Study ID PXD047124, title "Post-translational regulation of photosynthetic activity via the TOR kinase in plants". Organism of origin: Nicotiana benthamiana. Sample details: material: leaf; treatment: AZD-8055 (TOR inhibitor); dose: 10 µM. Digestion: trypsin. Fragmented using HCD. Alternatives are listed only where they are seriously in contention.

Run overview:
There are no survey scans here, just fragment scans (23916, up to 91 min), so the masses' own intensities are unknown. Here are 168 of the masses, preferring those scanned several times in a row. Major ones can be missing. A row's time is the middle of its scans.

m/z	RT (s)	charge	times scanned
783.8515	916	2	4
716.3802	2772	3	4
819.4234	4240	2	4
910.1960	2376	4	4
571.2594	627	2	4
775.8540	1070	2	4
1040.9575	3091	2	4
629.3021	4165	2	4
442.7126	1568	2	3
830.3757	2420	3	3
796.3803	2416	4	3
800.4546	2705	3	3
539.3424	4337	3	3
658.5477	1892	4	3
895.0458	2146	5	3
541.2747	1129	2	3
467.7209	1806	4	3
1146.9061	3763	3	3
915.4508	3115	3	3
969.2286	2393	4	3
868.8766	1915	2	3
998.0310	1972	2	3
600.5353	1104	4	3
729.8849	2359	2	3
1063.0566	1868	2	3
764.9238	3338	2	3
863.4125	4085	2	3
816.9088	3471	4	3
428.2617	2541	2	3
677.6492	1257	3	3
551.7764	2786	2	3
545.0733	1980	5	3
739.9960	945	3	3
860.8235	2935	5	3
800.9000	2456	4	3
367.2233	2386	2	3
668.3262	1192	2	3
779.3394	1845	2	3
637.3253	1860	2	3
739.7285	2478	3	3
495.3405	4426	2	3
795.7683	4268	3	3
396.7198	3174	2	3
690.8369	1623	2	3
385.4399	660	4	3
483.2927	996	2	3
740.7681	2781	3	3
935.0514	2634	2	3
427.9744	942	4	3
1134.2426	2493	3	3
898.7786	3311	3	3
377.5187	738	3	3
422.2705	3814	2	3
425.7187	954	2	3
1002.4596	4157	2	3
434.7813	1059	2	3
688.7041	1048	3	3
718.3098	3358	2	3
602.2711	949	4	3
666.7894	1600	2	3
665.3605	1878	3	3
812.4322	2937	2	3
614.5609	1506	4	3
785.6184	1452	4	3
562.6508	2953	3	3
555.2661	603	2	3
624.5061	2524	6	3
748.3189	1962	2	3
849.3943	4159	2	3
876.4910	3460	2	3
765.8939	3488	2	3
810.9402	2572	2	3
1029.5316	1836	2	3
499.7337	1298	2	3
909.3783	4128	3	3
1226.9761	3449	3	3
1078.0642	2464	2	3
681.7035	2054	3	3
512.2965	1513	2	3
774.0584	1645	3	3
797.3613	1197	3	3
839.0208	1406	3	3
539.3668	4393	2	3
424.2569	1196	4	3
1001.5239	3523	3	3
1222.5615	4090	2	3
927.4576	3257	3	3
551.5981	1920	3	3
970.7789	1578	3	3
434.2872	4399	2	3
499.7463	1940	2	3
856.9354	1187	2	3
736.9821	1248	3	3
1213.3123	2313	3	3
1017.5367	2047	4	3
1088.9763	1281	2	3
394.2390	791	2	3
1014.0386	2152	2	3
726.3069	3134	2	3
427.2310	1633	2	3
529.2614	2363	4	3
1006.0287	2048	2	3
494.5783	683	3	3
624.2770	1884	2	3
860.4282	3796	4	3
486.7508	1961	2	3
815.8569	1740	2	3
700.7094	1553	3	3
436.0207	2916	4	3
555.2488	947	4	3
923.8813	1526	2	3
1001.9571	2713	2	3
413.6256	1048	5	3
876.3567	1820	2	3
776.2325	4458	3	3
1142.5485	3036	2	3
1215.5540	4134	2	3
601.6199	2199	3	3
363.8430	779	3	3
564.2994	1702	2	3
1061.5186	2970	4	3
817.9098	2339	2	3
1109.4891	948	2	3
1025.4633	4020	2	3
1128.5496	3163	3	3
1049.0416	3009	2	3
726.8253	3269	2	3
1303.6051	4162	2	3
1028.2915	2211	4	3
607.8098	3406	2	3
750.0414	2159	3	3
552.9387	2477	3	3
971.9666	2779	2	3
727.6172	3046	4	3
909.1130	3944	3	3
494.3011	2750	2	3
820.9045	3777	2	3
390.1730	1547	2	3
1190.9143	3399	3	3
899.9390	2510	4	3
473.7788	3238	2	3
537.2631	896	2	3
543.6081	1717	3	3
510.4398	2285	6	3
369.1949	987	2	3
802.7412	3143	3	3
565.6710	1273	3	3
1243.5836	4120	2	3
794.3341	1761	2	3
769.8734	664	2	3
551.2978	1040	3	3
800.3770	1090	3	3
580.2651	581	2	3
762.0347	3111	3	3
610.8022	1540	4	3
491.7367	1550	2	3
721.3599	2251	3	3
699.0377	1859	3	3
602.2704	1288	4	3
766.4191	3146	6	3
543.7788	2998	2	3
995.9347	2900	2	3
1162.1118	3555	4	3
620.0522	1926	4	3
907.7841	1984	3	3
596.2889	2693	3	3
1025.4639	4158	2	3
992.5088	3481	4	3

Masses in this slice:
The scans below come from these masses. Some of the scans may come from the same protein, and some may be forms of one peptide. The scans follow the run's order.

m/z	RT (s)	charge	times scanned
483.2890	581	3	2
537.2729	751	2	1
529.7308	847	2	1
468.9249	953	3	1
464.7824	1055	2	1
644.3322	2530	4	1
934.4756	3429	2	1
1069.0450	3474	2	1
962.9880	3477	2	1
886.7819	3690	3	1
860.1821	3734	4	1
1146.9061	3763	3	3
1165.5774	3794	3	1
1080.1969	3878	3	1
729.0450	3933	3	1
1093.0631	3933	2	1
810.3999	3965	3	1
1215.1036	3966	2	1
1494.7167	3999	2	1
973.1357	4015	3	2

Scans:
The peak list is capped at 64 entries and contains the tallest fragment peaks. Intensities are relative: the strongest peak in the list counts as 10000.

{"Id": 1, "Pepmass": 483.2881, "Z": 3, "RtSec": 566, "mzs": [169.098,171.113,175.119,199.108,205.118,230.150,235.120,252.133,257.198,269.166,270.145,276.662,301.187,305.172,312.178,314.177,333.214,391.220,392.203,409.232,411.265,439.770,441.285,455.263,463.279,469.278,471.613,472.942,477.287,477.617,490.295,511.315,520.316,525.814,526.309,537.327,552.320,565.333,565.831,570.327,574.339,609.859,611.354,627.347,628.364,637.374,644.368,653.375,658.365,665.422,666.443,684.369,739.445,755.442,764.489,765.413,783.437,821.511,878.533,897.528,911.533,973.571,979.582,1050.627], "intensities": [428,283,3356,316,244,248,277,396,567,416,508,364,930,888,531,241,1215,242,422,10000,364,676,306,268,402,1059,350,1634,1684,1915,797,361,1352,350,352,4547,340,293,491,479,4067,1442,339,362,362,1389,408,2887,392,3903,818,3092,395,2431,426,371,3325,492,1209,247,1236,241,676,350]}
Candidate peptides:
1) K(me)SAPATGGVKKPHR (90%)
Annotated peaks: 169.098 is int AP, 175.119 is y1, 205.118 is y3^2+, 230.150 is b2, 235.120 is int PH, 252.133 is int PAT-H2O, 257.198 is int KK, 269.166 is y4^2+, 270.145 is int PAT, 276.662 is b6-H2O^2+, 301.187 is b3, 305.172 is b7-H2O^2+, 312.178 is y2, 314.177 is b7^2+, 333.214 is y5^2+, 391.220 is y3-H2O, 392.203 is y3-NH3, 409.232 is y3, 439.770 is y8^2+, 441.285 is a5, 469.278 is b5, 477.287 is parent-H2O^3+, 477.617 is parent-NH3^3+, 490.295 is y9^2+, 511.315 is b11-H2O^2+, 520.316 is b11^2+, 525.814 is y10^2+, 537.327 is y4, 552.320 is b6-H2O, 565.333 is y11-H2O^2+, 565.831 is y11-NH3^2+, 570.327 is b6, 574.339 is y11^2+, 609.859 is y12^2+, 627.347 is b7, 628.364 is b13-H2O^2+, 637.374 is b13^2+, 644.368 is y13-H2O^2+, 653.375 is y13^2+, 665.422 is y5, 684.369 is b8, 755.442 is a9, 764.489 is y6, 783.437 is b9, 821.511 is y7, 878.533 is y8, 911.533 is b10, 979.582 is y9, 1050.627 is y10

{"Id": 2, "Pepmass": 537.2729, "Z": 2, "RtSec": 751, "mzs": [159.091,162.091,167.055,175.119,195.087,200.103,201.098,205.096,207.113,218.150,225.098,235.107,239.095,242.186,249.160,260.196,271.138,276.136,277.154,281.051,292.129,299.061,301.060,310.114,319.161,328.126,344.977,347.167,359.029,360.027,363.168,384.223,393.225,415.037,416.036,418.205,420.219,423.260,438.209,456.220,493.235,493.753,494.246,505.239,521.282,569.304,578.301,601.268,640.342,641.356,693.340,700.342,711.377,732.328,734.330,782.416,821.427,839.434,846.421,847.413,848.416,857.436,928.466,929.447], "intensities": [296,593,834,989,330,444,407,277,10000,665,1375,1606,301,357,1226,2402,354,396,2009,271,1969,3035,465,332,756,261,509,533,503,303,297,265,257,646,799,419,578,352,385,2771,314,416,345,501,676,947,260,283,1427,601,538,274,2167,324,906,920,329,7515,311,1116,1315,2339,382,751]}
Candidate peptides:
1) SFGAAAIHGDK (99%)
Annotated peaks: 195.087 is int HG, 200.103 is int GAA, 205.096 is int FG, 207.113 is a2, 235.107 is b2, 271.138 is int GAAA, 276.136 is int FGA, 292.129 is b3, 310.114 is int HGD, 319.161 is y3, 363.168 is b4, 393.225 is int AAIH, 420.219 is y9^2+, 438.209 is y4-H2O, 456.220 is y4, 493.753 is y10^2+, 505.239 is b6, 569.304 is y5, 640.342 is y6, 711.377 is y7, 782.416 is y8, 821.427 is y9-H2O, 839.434 is y9

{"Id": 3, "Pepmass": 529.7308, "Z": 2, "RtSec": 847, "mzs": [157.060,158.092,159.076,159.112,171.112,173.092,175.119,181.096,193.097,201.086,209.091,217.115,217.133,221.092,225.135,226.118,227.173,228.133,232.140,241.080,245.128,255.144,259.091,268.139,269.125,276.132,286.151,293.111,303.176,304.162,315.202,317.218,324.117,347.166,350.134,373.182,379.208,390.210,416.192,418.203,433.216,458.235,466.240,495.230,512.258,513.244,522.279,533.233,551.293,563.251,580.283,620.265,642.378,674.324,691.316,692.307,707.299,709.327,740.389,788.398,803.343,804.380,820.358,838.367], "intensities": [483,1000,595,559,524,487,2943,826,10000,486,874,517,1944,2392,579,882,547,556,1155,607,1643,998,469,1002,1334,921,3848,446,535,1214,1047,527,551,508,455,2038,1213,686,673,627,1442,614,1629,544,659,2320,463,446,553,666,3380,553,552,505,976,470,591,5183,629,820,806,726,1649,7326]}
Candidate peptides:
1) GYEENSFGR (99%)
Annotated peaks: 158.092 is y1-NH3, 175.119 is y1, 193.097 is a2, 221.092 is b2, 232.140 is y2, 241.080 is int EE-H2O, 259.091 is int EE, 293.111 is int YE, 350.134 is b3, 379.208 is y3, 466.240 is y4, 563.251 is y5-NH3, 580.283 is y5, 691.316 is y6-H2O, 709.327 is y6, 820.358 is y7-H2O, 838.367 is y7

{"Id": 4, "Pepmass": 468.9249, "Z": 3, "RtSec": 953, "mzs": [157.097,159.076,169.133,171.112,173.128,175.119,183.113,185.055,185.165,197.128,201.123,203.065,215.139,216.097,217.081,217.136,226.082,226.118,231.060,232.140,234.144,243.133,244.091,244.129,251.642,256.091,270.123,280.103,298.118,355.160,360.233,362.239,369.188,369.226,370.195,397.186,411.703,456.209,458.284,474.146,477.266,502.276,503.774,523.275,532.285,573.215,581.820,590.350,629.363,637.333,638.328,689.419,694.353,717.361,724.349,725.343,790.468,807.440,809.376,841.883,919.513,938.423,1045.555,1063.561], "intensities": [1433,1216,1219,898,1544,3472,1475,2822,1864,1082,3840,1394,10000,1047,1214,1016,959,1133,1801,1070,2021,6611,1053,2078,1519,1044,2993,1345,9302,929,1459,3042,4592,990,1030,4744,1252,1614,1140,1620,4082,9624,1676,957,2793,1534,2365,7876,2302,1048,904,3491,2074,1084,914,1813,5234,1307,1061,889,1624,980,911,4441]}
Candidate peptides:
1) LEVGSETVIDKSK (99%)
Annotated peaks: 215.139 is a2, 226.118 is int VGS-H2O, 234.144 is y2, 243.133 is b2, 244.129 is int VGS, 362.239 is y3, 477.266 is y4, 503.774 is y9^2+, 523.275 is y10-H2O^2+, 532.285 is y10^2+, 581.820 is y11^2+, 590.350 is y5, 637.333 is y12-H2O^2+, 689.419 is y6, 790.468 is y7, 919.513 is y8, 1045.555 is y10-H2O, 1063.561 is y10

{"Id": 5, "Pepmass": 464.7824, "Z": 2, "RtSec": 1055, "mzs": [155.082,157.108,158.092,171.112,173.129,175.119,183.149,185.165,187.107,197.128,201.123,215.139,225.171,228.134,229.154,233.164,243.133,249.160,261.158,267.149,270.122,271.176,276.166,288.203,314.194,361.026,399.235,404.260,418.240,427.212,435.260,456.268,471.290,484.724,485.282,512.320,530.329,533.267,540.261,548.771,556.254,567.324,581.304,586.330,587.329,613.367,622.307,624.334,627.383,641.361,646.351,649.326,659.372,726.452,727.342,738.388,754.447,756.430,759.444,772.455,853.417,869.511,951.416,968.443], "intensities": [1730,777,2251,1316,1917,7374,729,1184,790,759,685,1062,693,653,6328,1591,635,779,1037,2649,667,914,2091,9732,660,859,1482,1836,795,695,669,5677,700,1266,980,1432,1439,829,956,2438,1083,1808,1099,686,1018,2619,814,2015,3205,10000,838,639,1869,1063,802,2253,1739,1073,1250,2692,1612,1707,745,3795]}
Candidate peptides:
1) RLEIELR (90%)
Annotated peaks: 157.108 is y1-H2O, 158.092 is y1-NH3, 175.119 is y1, 215.139 is int LE-CO, 243.133 is int LE, 271.176 is y2-NH3, 288.203 is y2, 399.235 is b3, 456.268 is parent-NH3^2+, 512.320 is b4, 530.329 is y4, 613.367 is a5, 624.334 is b5-NH3, 641.361 is b5, 659.372 is y5, 726.452 is a6, 754.447 is b6, 772.455 is y6

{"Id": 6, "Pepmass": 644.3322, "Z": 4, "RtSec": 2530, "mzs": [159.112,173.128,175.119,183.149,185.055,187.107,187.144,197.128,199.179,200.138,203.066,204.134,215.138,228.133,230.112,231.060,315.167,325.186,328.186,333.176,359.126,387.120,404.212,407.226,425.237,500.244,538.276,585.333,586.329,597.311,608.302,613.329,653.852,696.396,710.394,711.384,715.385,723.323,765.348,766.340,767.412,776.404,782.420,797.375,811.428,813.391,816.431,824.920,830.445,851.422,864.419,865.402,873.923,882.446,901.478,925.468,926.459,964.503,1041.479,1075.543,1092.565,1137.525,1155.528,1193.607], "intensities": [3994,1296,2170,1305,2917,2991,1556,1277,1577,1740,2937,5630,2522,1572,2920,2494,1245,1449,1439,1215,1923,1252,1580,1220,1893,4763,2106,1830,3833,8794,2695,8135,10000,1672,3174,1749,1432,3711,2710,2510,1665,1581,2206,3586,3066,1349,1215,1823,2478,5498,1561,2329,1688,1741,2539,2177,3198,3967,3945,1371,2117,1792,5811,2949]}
Candidate peptides:
1) DDLRLPTDDNLLTQIKDGFAEGK (99%)
Annotated peaks: 187.107 is y2-NH3, 187.144 is int LT-CO, 197.128 is int LT-H2O, 200.138 is int NL-CO, 203.066 is a2, 204.134 is y2, 215.138 is int LT, 228.133 is int NL, 230.112 is int TQ, 231.060 is b2, 315.167 is y3-H2O, 333.176 is y3, 404.212 is y4, 500.244 is b4, 538.276 is y10-NH3^2+, 585.333 is a5, 597.311 is y11^2+, 608.302 is y6, 613.329 is b5, 653.852 is y12^2+, 723.323 is y7, 767.412 is y14^2+, 811.428 is b7, 824.920 is y15^2+, 851.422 is y8, 873.923 is y16-NH3^2+, 882.446 is y16^2+, 926.459 is b8, 964.503 is y9, 1041.479 is b9, 1075.543 is y10-NH3, 1092.565 is y10, 1137.525 is b10-H2O, 1155.528 is b10, 1193.607 is y11

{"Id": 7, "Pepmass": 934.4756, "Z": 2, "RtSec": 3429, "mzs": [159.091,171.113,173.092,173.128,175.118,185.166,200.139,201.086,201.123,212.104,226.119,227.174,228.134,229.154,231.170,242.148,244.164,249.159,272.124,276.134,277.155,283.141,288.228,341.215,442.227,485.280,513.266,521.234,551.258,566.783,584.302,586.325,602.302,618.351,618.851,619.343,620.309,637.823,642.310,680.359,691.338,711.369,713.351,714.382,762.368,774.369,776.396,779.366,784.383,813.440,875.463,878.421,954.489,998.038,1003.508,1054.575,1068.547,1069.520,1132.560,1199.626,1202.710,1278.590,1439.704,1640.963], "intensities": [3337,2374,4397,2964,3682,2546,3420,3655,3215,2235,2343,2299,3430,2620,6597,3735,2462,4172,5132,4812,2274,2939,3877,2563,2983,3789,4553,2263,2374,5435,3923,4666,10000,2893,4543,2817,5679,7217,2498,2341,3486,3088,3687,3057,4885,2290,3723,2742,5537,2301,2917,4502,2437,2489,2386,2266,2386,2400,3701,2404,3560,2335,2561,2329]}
Candidate peptides:
1) FQSSAVAALQEAAEAYLV (99%)
Annotated peaks: 231.170 is y2, 242.148 is int AVA, 272.124 is int EAA, 276.134 is b2, 442.227 is int ALQE, 521.234 is b5, 602.302 is b6-H2O, 620.309 is b6, 691.338 is b7, 762.368 is b8, 875.463 is b9, 1003.508 is b10, 1132.560 is b11

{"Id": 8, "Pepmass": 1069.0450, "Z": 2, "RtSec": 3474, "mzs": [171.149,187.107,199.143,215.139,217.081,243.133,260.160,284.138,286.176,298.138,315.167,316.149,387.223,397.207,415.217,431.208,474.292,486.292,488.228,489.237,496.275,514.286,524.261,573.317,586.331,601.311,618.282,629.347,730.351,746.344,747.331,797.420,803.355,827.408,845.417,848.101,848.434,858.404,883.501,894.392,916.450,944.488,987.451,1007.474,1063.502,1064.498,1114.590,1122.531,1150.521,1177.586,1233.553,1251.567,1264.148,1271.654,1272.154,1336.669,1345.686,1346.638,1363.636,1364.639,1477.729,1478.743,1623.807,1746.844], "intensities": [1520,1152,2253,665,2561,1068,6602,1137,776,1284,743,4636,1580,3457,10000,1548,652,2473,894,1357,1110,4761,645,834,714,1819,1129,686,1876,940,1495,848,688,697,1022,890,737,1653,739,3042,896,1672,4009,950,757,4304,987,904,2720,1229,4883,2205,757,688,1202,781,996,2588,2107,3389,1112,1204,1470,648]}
Candidate peptides:
1) VVSEVPWFGIEQEYTLLQ (99%)
Annotated peaks: 171.149 is a2, 199.143 is b2, 243.133 is y2-NH3, 260.160 is y2, 286.176 is b3, 298.138 is int VSE-H2O, 316.149 is int VSE, 387.223 is a4, 397.207 is b4-H2O, 415.217 is b4, 431.208 is int PWF, 474.292 is y4, 486.292 is a5, 488.228 is int PWFG, 496.275 is b5-H2O, 514.286 is b5, 601.311 is int PWFGI, 730.351 is int PWFGIE, 797.420 is b7, 944.488 is b8, 1114.590 is b10, 1623.807 is y13, 1746.844 is b15-H2O

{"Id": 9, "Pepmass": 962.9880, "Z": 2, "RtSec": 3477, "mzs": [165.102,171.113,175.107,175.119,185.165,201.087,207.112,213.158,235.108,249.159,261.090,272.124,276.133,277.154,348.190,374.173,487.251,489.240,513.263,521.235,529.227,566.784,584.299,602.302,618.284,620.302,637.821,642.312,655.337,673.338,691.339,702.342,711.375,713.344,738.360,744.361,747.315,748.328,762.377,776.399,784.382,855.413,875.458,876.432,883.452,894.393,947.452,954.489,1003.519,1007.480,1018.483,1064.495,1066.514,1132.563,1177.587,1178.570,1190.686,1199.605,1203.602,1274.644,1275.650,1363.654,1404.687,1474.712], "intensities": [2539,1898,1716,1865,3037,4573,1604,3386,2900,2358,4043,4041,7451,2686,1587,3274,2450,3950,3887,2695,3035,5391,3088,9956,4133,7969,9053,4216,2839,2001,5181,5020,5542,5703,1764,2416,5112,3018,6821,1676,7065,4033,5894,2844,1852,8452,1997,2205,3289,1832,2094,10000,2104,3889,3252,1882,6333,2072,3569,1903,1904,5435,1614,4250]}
Compared with scan 7, this peptide measures about 57.02 Da heavier. The peaks in common include scan 7's b2, b5, b6, b7, b8, b9, b10 and b11.
Candidate peptides:
1) FQSSAVAALQEAAEAYLVG (99%)
Annotated peaks: 175.107 is y2, 272.124 is int EAA, 276.133 is b2, 348.190 is int AYL, 521.235 is b5, 620.302 is b6, 673.338 is b7-H2O, 691.339 is b7, 744.361 is b8-H2O, 762.377 is b8, 875.458 is b9, 1003.519 is b10, 1132.563 is b11, 1203.602 is b12, 1274.644 is b13, 1275.650 is b13 isotope, 1474.712 is b15

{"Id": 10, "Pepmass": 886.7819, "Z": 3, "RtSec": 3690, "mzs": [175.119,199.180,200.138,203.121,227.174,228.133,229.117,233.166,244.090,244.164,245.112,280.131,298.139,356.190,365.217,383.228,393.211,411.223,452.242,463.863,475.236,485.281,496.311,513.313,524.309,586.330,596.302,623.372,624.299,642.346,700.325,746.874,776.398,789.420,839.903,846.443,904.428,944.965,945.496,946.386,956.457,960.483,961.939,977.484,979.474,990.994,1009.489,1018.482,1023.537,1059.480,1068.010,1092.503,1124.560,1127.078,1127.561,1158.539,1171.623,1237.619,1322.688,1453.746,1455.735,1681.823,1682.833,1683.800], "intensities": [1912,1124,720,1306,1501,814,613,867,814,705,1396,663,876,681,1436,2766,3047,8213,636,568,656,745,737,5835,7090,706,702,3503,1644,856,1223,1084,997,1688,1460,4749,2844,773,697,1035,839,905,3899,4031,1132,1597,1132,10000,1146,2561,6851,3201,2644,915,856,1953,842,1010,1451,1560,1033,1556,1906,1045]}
Candidate peptides:
1) (pyro)-QVSLLVLDEADRMLDMGFEPQIR (99%)
Annotated peaks: 175.119 is y1, 199.180 is int LL-CO, 227.174 is int LL, 229.117 is int LD, 280.131 is b3-H2O, 298.139 is b3, 383.228 is a4, 393.211 is b4-H2O, 411.223 is b4, 496.311 is a5, 513.313 is y4, 524.309 is b5, 623.372 is b6, 642.346 is y5, 746.874 is y12^2+, 789.420 is y6, 839.903 is y14^2+, 846.443 is y7, 904.428 is y15^2+, 961.939 is y16^2+, 977.484 is y8, 1009.489 is y17-H2O^2+, 1018.482 is y17^2+, 1068.010 is y18^2+, 1092.503 is y9, 1124.560 is y19^2+, 1322.688 is b12, 1453.746 is b13, 1681.823 is b15, 1682.833 is b15 isotope

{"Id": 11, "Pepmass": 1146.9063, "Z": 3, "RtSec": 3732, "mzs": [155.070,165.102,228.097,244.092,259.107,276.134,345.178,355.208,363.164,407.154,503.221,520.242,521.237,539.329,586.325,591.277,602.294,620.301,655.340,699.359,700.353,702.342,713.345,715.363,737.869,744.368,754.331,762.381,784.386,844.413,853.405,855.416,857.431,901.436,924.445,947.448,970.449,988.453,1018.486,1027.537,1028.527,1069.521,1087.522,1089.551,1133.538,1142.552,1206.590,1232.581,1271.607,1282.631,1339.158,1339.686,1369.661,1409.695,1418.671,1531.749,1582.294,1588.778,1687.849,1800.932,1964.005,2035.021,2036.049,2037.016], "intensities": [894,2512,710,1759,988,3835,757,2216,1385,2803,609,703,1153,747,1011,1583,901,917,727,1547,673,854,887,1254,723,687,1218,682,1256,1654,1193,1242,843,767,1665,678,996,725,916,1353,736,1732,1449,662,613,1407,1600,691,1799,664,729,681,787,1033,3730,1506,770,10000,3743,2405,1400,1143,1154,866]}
Relative to scan 9, the neutral mass is about 1513.74 Da heavier. Shared peaks include scan 9's b2, b5, b6 and b8.
Candidate peptides:
1) FQSSAVAALQ(deam)EAAEAYLVGLFEDTNLC(cam)AIHAK (60%)
2) FQSSAVAALQEAAEAYLVGLFEDTNLC(cam)AIHAK isolated at M+1 (35%)
A deamidated peptide is hard to tell from a heavier isotope of the unmodified one.
Annotated peaks, assuming the first: 259.107 is b2-NH3, 276.134 is b2, 345.178 is int SSAV, 355.208 is y3, 363.164 is b3, 503.221 is b5-H2O, 521.237 is b5, 539.329 is y5, 602.294 is b6-H2O, 620.301 is b6, 699.359 is y6, 744.368 is b8-H2O, 762.381 is b8, 844.413 is y15^2+, 1027.537 is y9, 1133.538 is b11, 1142.552 is y10, 1271.607 is y11, 1282.631 is y23^2+, 1339.158 is y24^2+, 1418.671 is y12, 1531.749 is y13, 1582.294 is y30^2+, 1588.778 is y14, 1687.849 is y15, 1800.932 is y16, 1964.005 is y17, 2035.021 is y18

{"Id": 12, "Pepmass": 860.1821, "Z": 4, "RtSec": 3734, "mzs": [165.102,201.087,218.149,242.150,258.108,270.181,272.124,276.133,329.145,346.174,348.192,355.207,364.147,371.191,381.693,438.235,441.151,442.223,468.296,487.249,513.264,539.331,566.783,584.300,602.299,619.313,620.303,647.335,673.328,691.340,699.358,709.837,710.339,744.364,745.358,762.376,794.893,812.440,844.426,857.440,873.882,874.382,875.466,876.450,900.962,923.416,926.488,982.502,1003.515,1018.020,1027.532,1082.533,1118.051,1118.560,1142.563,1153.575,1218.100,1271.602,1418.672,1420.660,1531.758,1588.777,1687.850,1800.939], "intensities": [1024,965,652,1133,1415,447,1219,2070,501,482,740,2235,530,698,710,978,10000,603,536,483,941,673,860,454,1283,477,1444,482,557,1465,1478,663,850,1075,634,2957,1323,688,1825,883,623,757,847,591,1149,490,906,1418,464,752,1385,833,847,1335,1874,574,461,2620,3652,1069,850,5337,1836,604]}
Relative to scan 9, the neutral mass is about 1512.74 Da heavier. Recurring here: that scan's b2, b6, b7, b8, b9 and b10. Shifted by that mass: that scan's y2 to 1687.850 (y15 here).
Candidate peptides:
1) FQSSAVAALQEAAEAYLVGLFEDTNLC(cam)AIHAK (99%)
Annotated peaks: 201.087 is int EA, 218.149 is y2, 242.150 is int LQ, 258.108 is int QE, 270.181 is int LVG, 272.124 is int EAA, 276.133 is b2, 329.145 is int QEA, 348.192 is int AYL, 355.207 is y3, 364.147 is int EAY, 371.191 is int LQE, 468.296 is y4, 539.331 is y5, 602.299 is b6-H2O, 620.303 is b6, 673.328 is b7-H2O, 691.340 is b7, 699.358 is y6, 709.837 is y12^2+, 710.339 is y12^2+ isotope, 744.364 is b8-H2O, 745.358 is b8-NH3, 762.376 is b8, 794.893 is y14^2+, 812.440 is y7, 844.426 is y15^2+, 857.440 is b9-H2O, 875.466 is b9, 900.962 is y16^2+, 926.488 is y8, 982.502 is y17^2+, 1003.515 is b10, 1018.020 is y18^2+, 1027.532 is y9, 1082.533 is y19^2+, 1118.051 is y20^2+, 1118.560 is y20^2+ isotope, 1142.563 is y10, 1153.575 is y21^2+, 1218.100 is y22^2+, 1271.602 is y11, 1418.672 is y12, 1531.758 is y13, 1588.777 is y14, 1687.850 is y15, 1800.939 is y16

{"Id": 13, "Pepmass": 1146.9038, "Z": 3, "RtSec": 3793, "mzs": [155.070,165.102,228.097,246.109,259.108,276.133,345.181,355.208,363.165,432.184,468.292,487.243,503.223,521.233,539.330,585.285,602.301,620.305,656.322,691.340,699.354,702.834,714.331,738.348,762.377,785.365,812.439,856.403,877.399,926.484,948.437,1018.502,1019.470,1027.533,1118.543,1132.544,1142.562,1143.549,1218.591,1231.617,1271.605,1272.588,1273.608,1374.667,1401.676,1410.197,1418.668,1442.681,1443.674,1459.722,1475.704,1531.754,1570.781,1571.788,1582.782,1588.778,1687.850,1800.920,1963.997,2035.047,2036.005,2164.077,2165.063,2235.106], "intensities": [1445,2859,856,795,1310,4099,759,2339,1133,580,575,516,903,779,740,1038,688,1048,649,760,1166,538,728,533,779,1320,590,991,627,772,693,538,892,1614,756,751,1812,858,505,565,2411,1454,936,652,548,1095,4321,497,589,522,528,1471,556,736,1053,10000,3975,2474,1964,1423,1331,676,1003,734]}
Candidate peptides:
1) FQSSAVAALQ(deam)EAAEAYLVGLFEDTNLC(cam)AIHAK (30%)
Annotated peaks: 228.097 is int SSA-H2O, 246.109 is int SSA, 259.108 is b2-NH3, 276.133 is b2, 355.208 is y3, 363.165 is b3, 432.184 is b4-H2O, 468.292 is y4, 503.223 is b5-H2O, 521.233 is b5, 539.330 is y5, 602.301 is b6-H2O, 620.305 is b6, 691.340 is b7, 699.354 is y6, 762.377 is b8, 812.439 is y7, 926.484 is y8, 1027.533 is y9, 1142.562 is y10, 1271.605 is y11, 1273.608 is y23-H2O^2+, 1374.667 is y25^2+, 1401.676 is y26-NH3^2+, 1410.197 is y26^2+, 1418.668 is y12, 1459.722 is y27^2+, 1475.704 is b15, 1531.754 is y13, 1570.781 is y14-H2O, 1571.788 is y14-H2O isotope, 1588.778 is y14, 1687.850 is y15, 1800.920 is y16, 1963.997 is y17, 2035.047 is y18, 2164.077 is y19, 2165.063 is y19 isotope, 2235.106 is y20

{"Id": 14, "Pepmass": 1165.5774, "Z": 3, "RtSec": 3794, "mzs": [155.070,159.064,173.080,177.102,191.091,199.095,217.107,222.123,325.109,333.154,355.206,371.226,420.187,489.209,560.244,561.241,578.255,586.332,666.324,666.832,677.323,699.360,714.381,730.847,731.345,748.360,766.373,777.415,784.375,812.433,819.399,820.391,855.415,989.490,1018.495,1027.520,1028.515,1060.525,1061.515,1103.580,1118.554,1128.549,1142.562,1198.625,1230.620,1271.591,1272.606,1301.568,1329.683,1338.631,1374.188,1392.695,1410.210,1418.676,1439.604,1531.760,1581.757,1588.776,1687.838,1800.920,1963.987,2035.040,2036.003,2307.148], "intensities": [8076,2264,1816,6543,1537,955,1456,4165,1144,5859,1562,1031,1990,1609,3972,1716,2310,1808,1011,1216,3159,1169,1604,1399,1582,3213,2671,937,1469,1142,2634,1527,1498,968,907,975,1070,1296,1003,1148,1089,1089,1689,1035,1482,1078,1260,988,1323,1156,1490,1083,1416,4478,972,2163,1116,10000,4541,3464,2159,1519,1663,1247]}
Compared with scan 12, the neutral mass is about 57.01 Da heavier. Recurring here: that scan's y7, y9, y10, y11, y12, y14, y15 and y16. Shifted by that mass: scan 12's b6 to 677.323, b7 to 748.360, b8 to 819.399, b10 to 1060.525.
Candidate peptides:
1) (cam)-FQSSAVAALQEAAEAYLVGLFEDTNLC(cam)AIHAK (75%)
Annotated peaks: 177.102 is a1, 333.154 is b2, 355.206 is y3, 420.187 is b3, 489.209 is b4-H2O, 560.244 is b5-H2O, 578.255 is b5, 677.323 is b6, 699.360 is y6, 731.345 is b7-NH3, 748.360 is b7, 766.373 is y13^2+, 812.433 is y7, 819.399 is b8, 1027.520 is y9, 1028.515 is y9 isotope, 1060.525 is b10, 1142.562 is y10, 1271.591 is y11, 1272.606 is y11 isotope, 1329.683 is y24-H2O^2+, 1374.188 is y25^2+, 1418.676 is y12, 1531.760 is b15, 1588.776 is y14, 1687.838 is y15, 1800.920 is y16, 1963.987 is b19, 2035.040 is y18

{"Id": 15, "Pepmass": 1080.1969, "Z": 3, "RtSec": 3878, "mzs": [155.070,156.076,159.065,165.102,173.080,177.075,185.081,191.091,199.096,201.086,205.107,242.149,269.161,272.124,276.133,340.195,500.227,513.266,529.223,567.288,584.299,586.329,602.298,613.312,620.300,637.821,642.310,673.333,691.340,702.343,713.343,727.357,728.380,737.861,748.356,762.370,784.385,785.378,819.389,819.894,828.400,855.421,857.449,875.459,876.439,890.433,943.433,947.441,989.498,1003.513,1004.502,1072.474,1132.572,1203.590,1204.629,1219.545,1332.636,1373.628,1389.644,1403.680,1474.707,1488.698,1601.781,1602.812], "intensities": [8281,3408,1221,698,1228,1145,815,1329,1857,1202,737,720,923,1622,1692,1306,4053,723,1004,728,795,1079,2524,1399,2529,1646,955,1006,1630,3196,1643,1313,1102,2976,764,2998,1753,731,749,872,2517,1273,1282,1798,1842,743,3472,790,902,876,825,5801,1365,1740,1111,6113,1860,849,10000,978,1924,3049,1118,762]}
Against scan 12, this peptide measures about 199.13 Da lighter. The peaks in common include scan 12's b2, b6, b7, b8, b9 and b10. Moved by the same mass: that scan's y3 to 156.076 (y1 here), y4 to 269.161 (y2 here), y5 to 340.195 (y3 here), y6 to 500.227 (y4 here), y7 to 613.312 (y5 here).
Candidate peptides:
1) FQSSAVAALQEAAEAYLVGLFEDTNLC(cam)AIH (99%)
Annotated peaks: 156.076 is y1, 201.086 is int EA, 242.149 is int LQ, 269.161 is y2, 272.124 is int EAA, 276.133 is b2, 340.195 is y3, 500.227 is y4, 602.298 is b6-H2O, 613.312 is y5, 620.300 is b6, 673.333 is b7-H2O, 691.340 is b7, 727.357 is y6, 762.370 is b8, 828.400 is y7, 857.449 is b9-H2O, 875.459 is b9, 943.433 is y8, 1003.513 is b10, 1072.474 is y9, 1132.572 is b11, 1203.590 is b12, 1219.545 is y10, 1332.636 is y11, 1389.644 is y12, 1403.680 is b14, 1474.707 is b15, 1488.698 is y13, 1601.781 is y14

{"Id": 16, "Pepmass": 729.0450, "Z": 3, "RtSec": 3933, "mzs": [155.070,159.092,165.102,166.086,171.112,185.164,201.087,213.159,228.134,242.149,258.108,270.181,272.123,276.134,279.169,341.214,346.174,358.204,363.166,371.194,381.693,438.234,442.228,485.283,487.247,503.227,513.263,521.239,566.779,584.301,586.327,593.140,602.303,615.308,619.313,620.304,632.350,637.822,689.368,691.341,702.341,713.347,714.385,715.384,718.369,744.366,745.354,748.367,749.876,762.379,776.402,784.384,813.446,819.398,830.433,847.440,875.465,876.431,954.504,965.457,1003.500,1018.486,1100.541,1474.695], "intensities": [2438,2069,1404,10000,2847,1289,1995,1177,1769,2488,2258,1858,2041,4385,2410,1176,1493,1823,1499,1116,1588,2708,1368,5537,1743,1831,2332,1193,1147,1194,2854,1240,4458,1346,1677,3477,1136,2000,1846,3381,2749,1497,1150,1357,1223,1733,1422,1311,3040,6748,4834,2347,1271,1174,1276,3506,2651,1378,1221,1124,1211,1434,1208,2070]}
Against scan 9, the neutral mass is about 260.15 Da heavier. Recurring here: scan 9's b2, b5, b6, b7, b8 and b9.
Candidate peptides:
1) FQSSAVAALQEAAEAYLVGLF (99%)
Annotated peaks: 166.086 is y1, 242.149 is int AVA, 270.181 is int LVG, 272.123 is int EAA, 276.134 is b2, 279.169 is y2, 363.166 is b3, 371.194 is int LQE, 442.228 is int ALQE, 503.227 is b5-H2O, 521.239 is b5, 620.304 is b6, 691.341 is b7, 744.366 is b8-H2O, 745.354 is b8-NH3, 762.379 is b8, 875.465 is b9

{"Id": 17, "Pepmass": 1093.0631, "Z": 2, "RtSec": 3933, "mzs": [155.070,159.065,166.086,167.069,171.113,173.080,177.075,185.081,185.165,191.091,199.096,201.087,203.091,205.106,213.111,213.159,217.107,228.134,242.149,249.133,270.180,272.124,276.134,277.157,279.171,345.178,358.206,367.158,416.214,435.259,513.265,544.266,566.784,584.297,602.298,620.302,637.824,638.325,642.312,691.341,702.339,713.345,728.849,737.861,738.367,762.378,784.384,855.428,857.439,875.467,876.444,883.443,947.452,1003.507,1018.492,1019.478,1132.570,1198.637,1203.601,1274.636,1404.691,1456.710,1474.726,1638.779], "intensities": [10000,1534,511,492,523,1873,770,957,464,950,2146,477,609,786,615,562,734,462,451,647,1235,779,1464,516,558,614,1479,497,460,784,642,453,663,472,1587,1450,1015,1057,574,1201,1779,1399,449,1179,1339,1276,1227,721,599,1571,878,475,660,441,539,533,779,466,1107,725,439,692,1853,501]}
The same neutral mass as scan 16, in a different charge state and at about the same time. The peaks in common include scan 16's b2, b6, b7, b8, b9, y1 and y2.
Candidate peptides:
1) FQSSAVAALQEAAEAYLVGLF (99%)
Annotated peaks: 166.086 is y1, 242.149 is int AVA, 270.180 is int LVG, 272.124 is int EAA, 276.134 is b2, 279.171 is y2, 345.178 is int SSAV, 435.259 is y4, 602.298 is b6-H2O, 620.302 is b6, 691.341 is b7, 762.378 is b8, 857.439 is b9-H2O, 875.467 is b9, 1003.507 is b10, 1132.570 is b11, 1203.601 is b12, 1274.636 is b13, 1456.710 is b15-H2O, 1474.726 is b15

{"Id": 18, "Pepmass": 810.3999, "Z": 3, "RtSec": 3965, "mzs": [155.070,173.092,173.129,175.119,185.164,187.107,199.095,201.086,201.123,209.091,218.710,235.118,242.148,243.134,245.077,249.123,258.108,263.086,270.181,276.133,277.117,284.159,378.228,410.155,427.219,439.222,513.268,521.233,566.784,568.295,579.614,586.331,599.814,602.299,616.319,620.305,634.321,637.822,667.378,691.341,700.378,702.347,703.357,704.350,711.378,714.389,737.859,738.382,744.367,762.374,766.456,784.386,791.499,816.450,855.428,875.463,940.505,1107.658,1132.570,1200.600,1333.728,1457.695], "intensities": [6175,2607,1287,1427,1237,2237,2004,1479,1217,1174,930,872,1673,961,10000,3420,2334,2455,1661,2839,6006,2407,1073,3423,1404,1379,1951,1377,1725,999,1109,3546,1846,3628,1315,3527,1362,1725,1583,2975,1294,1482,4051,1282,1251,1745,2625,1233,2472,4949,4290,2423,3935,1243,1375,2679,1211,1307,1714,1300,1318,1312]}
Compared with scan 16, the neutral mass is about 244.06 Da heavier. Shared peaks include scan 16's b2, b5, b6, b7, b8 and b9. Moved by the same mass: that scan's y1 to 410.155 (y3 here).
Candidate peptides:
1) FQSSAVAALQEAAEAYLVGLFED (90%)
Annotated peaks: 242.148 is int AVA, 245.077 is y2-H2O, 263.086 is y2, 270.181 is int LVG, 276.133 is b2, 410.155 is y3, 521.233 is b5, 602.299 is b6-H2O, 620.305 is b6, 691.341 is b7, 744.367 is b8-H2O, 762.374 is b8, 875.463 is b9, 1132.570 is b11, 1457.695 is b15-NH3

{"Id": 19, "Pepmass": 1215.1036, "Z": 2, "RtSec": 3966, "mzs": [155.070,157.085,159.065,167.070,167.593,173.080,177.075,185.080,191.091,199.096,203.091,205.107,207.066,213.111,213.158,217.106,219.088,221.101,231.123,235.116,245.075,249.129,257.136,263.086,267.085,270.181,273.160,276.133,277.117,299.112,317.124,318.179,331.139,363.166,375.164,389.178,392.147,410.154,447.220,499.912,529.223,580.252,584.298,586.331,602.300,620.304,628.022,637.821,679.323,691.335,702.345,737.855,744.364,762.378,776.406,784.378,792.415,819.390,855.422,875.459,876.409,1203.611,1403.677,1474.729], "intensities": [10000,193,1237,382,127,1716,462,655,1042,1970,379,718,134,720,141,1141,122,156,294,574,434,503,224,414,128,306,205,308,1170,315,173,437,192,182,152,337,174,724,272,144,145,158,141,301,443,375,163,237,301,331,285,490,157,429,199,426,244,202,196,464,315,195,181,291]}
The same neutral mass as scan 18, at another charge and at about the same time. Shared peaks include that scan's b2, b6, b7, b8, b9, y2 and y3.
Candidate peptides:
1) FQSSAVAALQEAAEAYLVGLFED (99%)
Annotated peaks: 245.075 is y2-H2O, 263.086 is y2, 276.133 is b2, 363.166 is b3, 392.147 is y3-H2O, 410.154 is y3, 580.252 is y5, 602.300 is b6-H2O, 620.304 is b6, 679.323 is y6, 691.335 is b7, 744.364 is b8-H2O, 762.378 is b8, 792.415 is y7, 875.459 is b9, 1203.611 is b12, 1403.677 is b14, 1474.729 is b15

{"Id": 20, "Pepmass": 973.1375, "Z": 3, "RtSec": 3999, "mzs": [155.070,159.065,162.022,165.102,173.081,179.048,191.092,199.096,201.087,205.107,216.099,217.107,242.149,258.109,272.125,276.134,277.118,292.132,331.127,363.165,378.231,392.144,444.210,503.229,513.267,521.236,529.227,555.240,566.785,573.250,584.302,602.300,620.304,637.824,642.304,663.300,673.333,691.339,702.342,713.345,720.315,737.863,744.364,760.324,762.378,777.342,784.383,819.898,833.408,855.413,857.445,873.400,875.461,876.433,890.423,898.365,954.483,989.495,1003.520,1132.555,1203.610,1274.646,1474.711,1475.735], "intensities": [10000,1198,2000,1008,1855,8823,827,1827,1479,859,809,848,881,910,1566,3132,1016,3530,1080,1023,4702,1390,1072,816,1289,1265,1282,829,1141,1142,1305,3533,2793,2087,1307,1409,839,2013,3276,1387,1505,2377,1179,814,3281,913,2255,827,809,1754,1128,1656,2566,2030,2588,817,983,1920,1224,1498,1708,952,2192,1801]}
Relative to scan 15, the neutral mass is about 321.18 Da lighter. The peaks in common include scan 15's b6, b7, b8, b9, b10, b11, b12 and b15. Moved by the same mass: that scan's y4 to 179.048 (y1 here), y5 to 292.132 (y2 here), y10 to 898.365 (y7 here).
Candidate peptides:
1) FQSSAVAALQEAAEAYLVGLFEDTNLC(cam) (99%)
Annotated peaks: 179.048 is y1, 242.149 is int AVA, 272.125 is int EAA, 276.134 is b2, 292.132 is y2, 331.127 is int DTN, 363.165 is b3, 392.144 is int FED, 444.210 is int DTNL, 503.229 is b5-H2O, 521.236 is b5, 620.304 is b6, 673.333 is b7-H2O, 691.339 is b7, 744.364 is b8-H2O, 762.378 is b8, 857.445 is b9-H2O, 875.461 is b9, 898.365 is y7, 1003.520 is b10, 1132.555 is b11, 1203.610 is b12, 1274.646 is b13, 1474.711 is b15

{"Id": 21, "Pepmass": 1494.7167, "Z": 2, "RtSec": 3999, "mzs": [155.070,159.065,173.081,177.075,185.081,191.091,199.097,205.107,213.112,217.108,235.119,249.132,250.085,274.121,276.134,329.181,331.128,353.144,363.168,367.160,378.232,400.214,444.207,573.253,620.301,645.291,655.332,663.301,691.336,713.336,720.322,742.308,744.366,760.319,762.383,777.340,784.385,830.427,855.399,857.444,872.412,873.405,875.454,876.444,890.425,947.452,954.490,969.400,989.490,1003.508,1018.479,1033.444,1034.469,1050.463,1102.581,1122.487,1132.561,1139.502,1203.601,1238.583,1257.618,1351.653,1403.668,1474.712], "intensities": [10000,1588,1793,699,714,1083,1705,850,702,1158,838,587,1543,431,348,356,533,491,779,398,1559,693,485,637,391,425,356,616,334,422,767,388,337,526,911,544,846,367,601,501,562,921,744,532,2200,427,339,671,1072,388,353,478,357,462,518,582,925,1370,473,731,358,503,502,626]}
Compared with scan 20, the neutral mass is about 71.03 Da heavier. The peaks in common include that scan's b6, b7, b8, b9, b10, b11, b12 and b15. Moved by the same mass: that scan's y7 to 969.400 (y8 here).
Candidate peptides:
1) FQSSAVAALQEAAEAYLVGLFEDTNLC(cam)A (99%)
Annotated peaks: 250.085 is y2, 276.134 is b2, 329.181 is int TNL, 363.168 is b3, 444.207 is int DTNL, 620.301 is b6, 691.336 is b7, 744.366 is b8-H2O, 762.383 is b8, 857.444 is b9-H2O, 875.454 is b9, 969.400 is y8, 1003.508 is b10, 1122.487 is y10-NH3, 1132.561 is b11, 1139.502 is y10, 1203.601 is b12, 1238.583 is y11, 1257.618 is b13-NH3, 1351.653 is y12, 1403.668 is b14, 1474.712 is b15

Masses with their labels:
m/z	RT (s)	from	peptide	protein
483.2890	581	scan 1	K(me)SAPATGGVKKPHR	B34
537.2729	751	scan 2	SFGAAAIHGDK	RNA helicase (A0A1U7VMW2)
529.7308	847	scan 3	GYEENSFGR	RNA helicase (A0A1U7VMW2)
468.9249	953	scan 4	LEVGSETVIDKSK	NbHMGS1a
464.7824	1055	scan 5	RLEIELR	-
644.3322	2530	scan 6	DDLRLPTDDNLLTQIKDGFAEGK	Eukaryotic translation initiation factor 5A (A0A1U7XB63)
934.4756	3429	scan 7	FQSSAVAALQEAAEAYLV	B34
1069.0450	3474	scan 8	VVSEVPWFGIEQEYTLLQ	Glutamine synthetase (A0A1S3XKM0)
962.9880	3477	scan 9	FQSSAVAALQEAAEAYLVG	B34
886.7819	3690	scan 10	(pyro)-QVSLLVLDEADRMLDMGFEPQIR	RNA helicase (A0A1U7VMW2)
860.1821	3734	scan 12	FQSSAVAALQEAAEAYLVGLFEDTNLC(cam)AIHAK	B34
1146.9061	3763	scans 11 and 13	FQSSAVAALQ(deam)EAAEAYLVGLFEDTNLC(cam)AIHAK (uncertain)	B34
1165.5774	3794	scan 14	(cam)-FQSSAVAALQEAAEAYLVGLFEDTNLC(cam)AIHAK (uncertain)	B34, if the peptide is right
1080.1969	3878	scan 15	FQSSAVAALQEAAEAYLVGLFEDTNLC(cam)AIH	B34
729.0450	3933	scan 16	FQSSAVAALQEAAEAYLVGLF	B34
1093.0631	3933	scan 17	FQSSAVAALQEAAEAYLVGLF	B34
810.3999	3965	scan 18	FQSSAVAALQEAAEAYLVGLFED	B34
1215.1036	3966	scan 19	FQSSAVAALQEAAEAYLVGLFED	B34
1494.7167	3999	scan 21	FQSSAVAALQEAAEAYLVGLFEDTNLC(cam)A	B34
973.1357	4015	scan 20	FQSSAVAALQEAAEAYLVGLFEDTNLC(cam)	B34

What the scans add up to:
- Scans 1, 7, 9, 11, 12, 15, 16, 17, 18, 19, 20 and 21: 9 peptides of Histone H3.2 (B34, Q76MV0, Nicotiana tabacum). These scans cover residues 28-41 and 85-116 of its 136 residues. Scans 13 and 14 may belong here too.
- Scans 2, 3 and 10: 3 peptides of RNA helicase (LOC104217693, A0A1U7VMW2, Nicotiana sylvestris). These scans cover residues 359-367, 633-655 and 755-765 of its 1114 residues.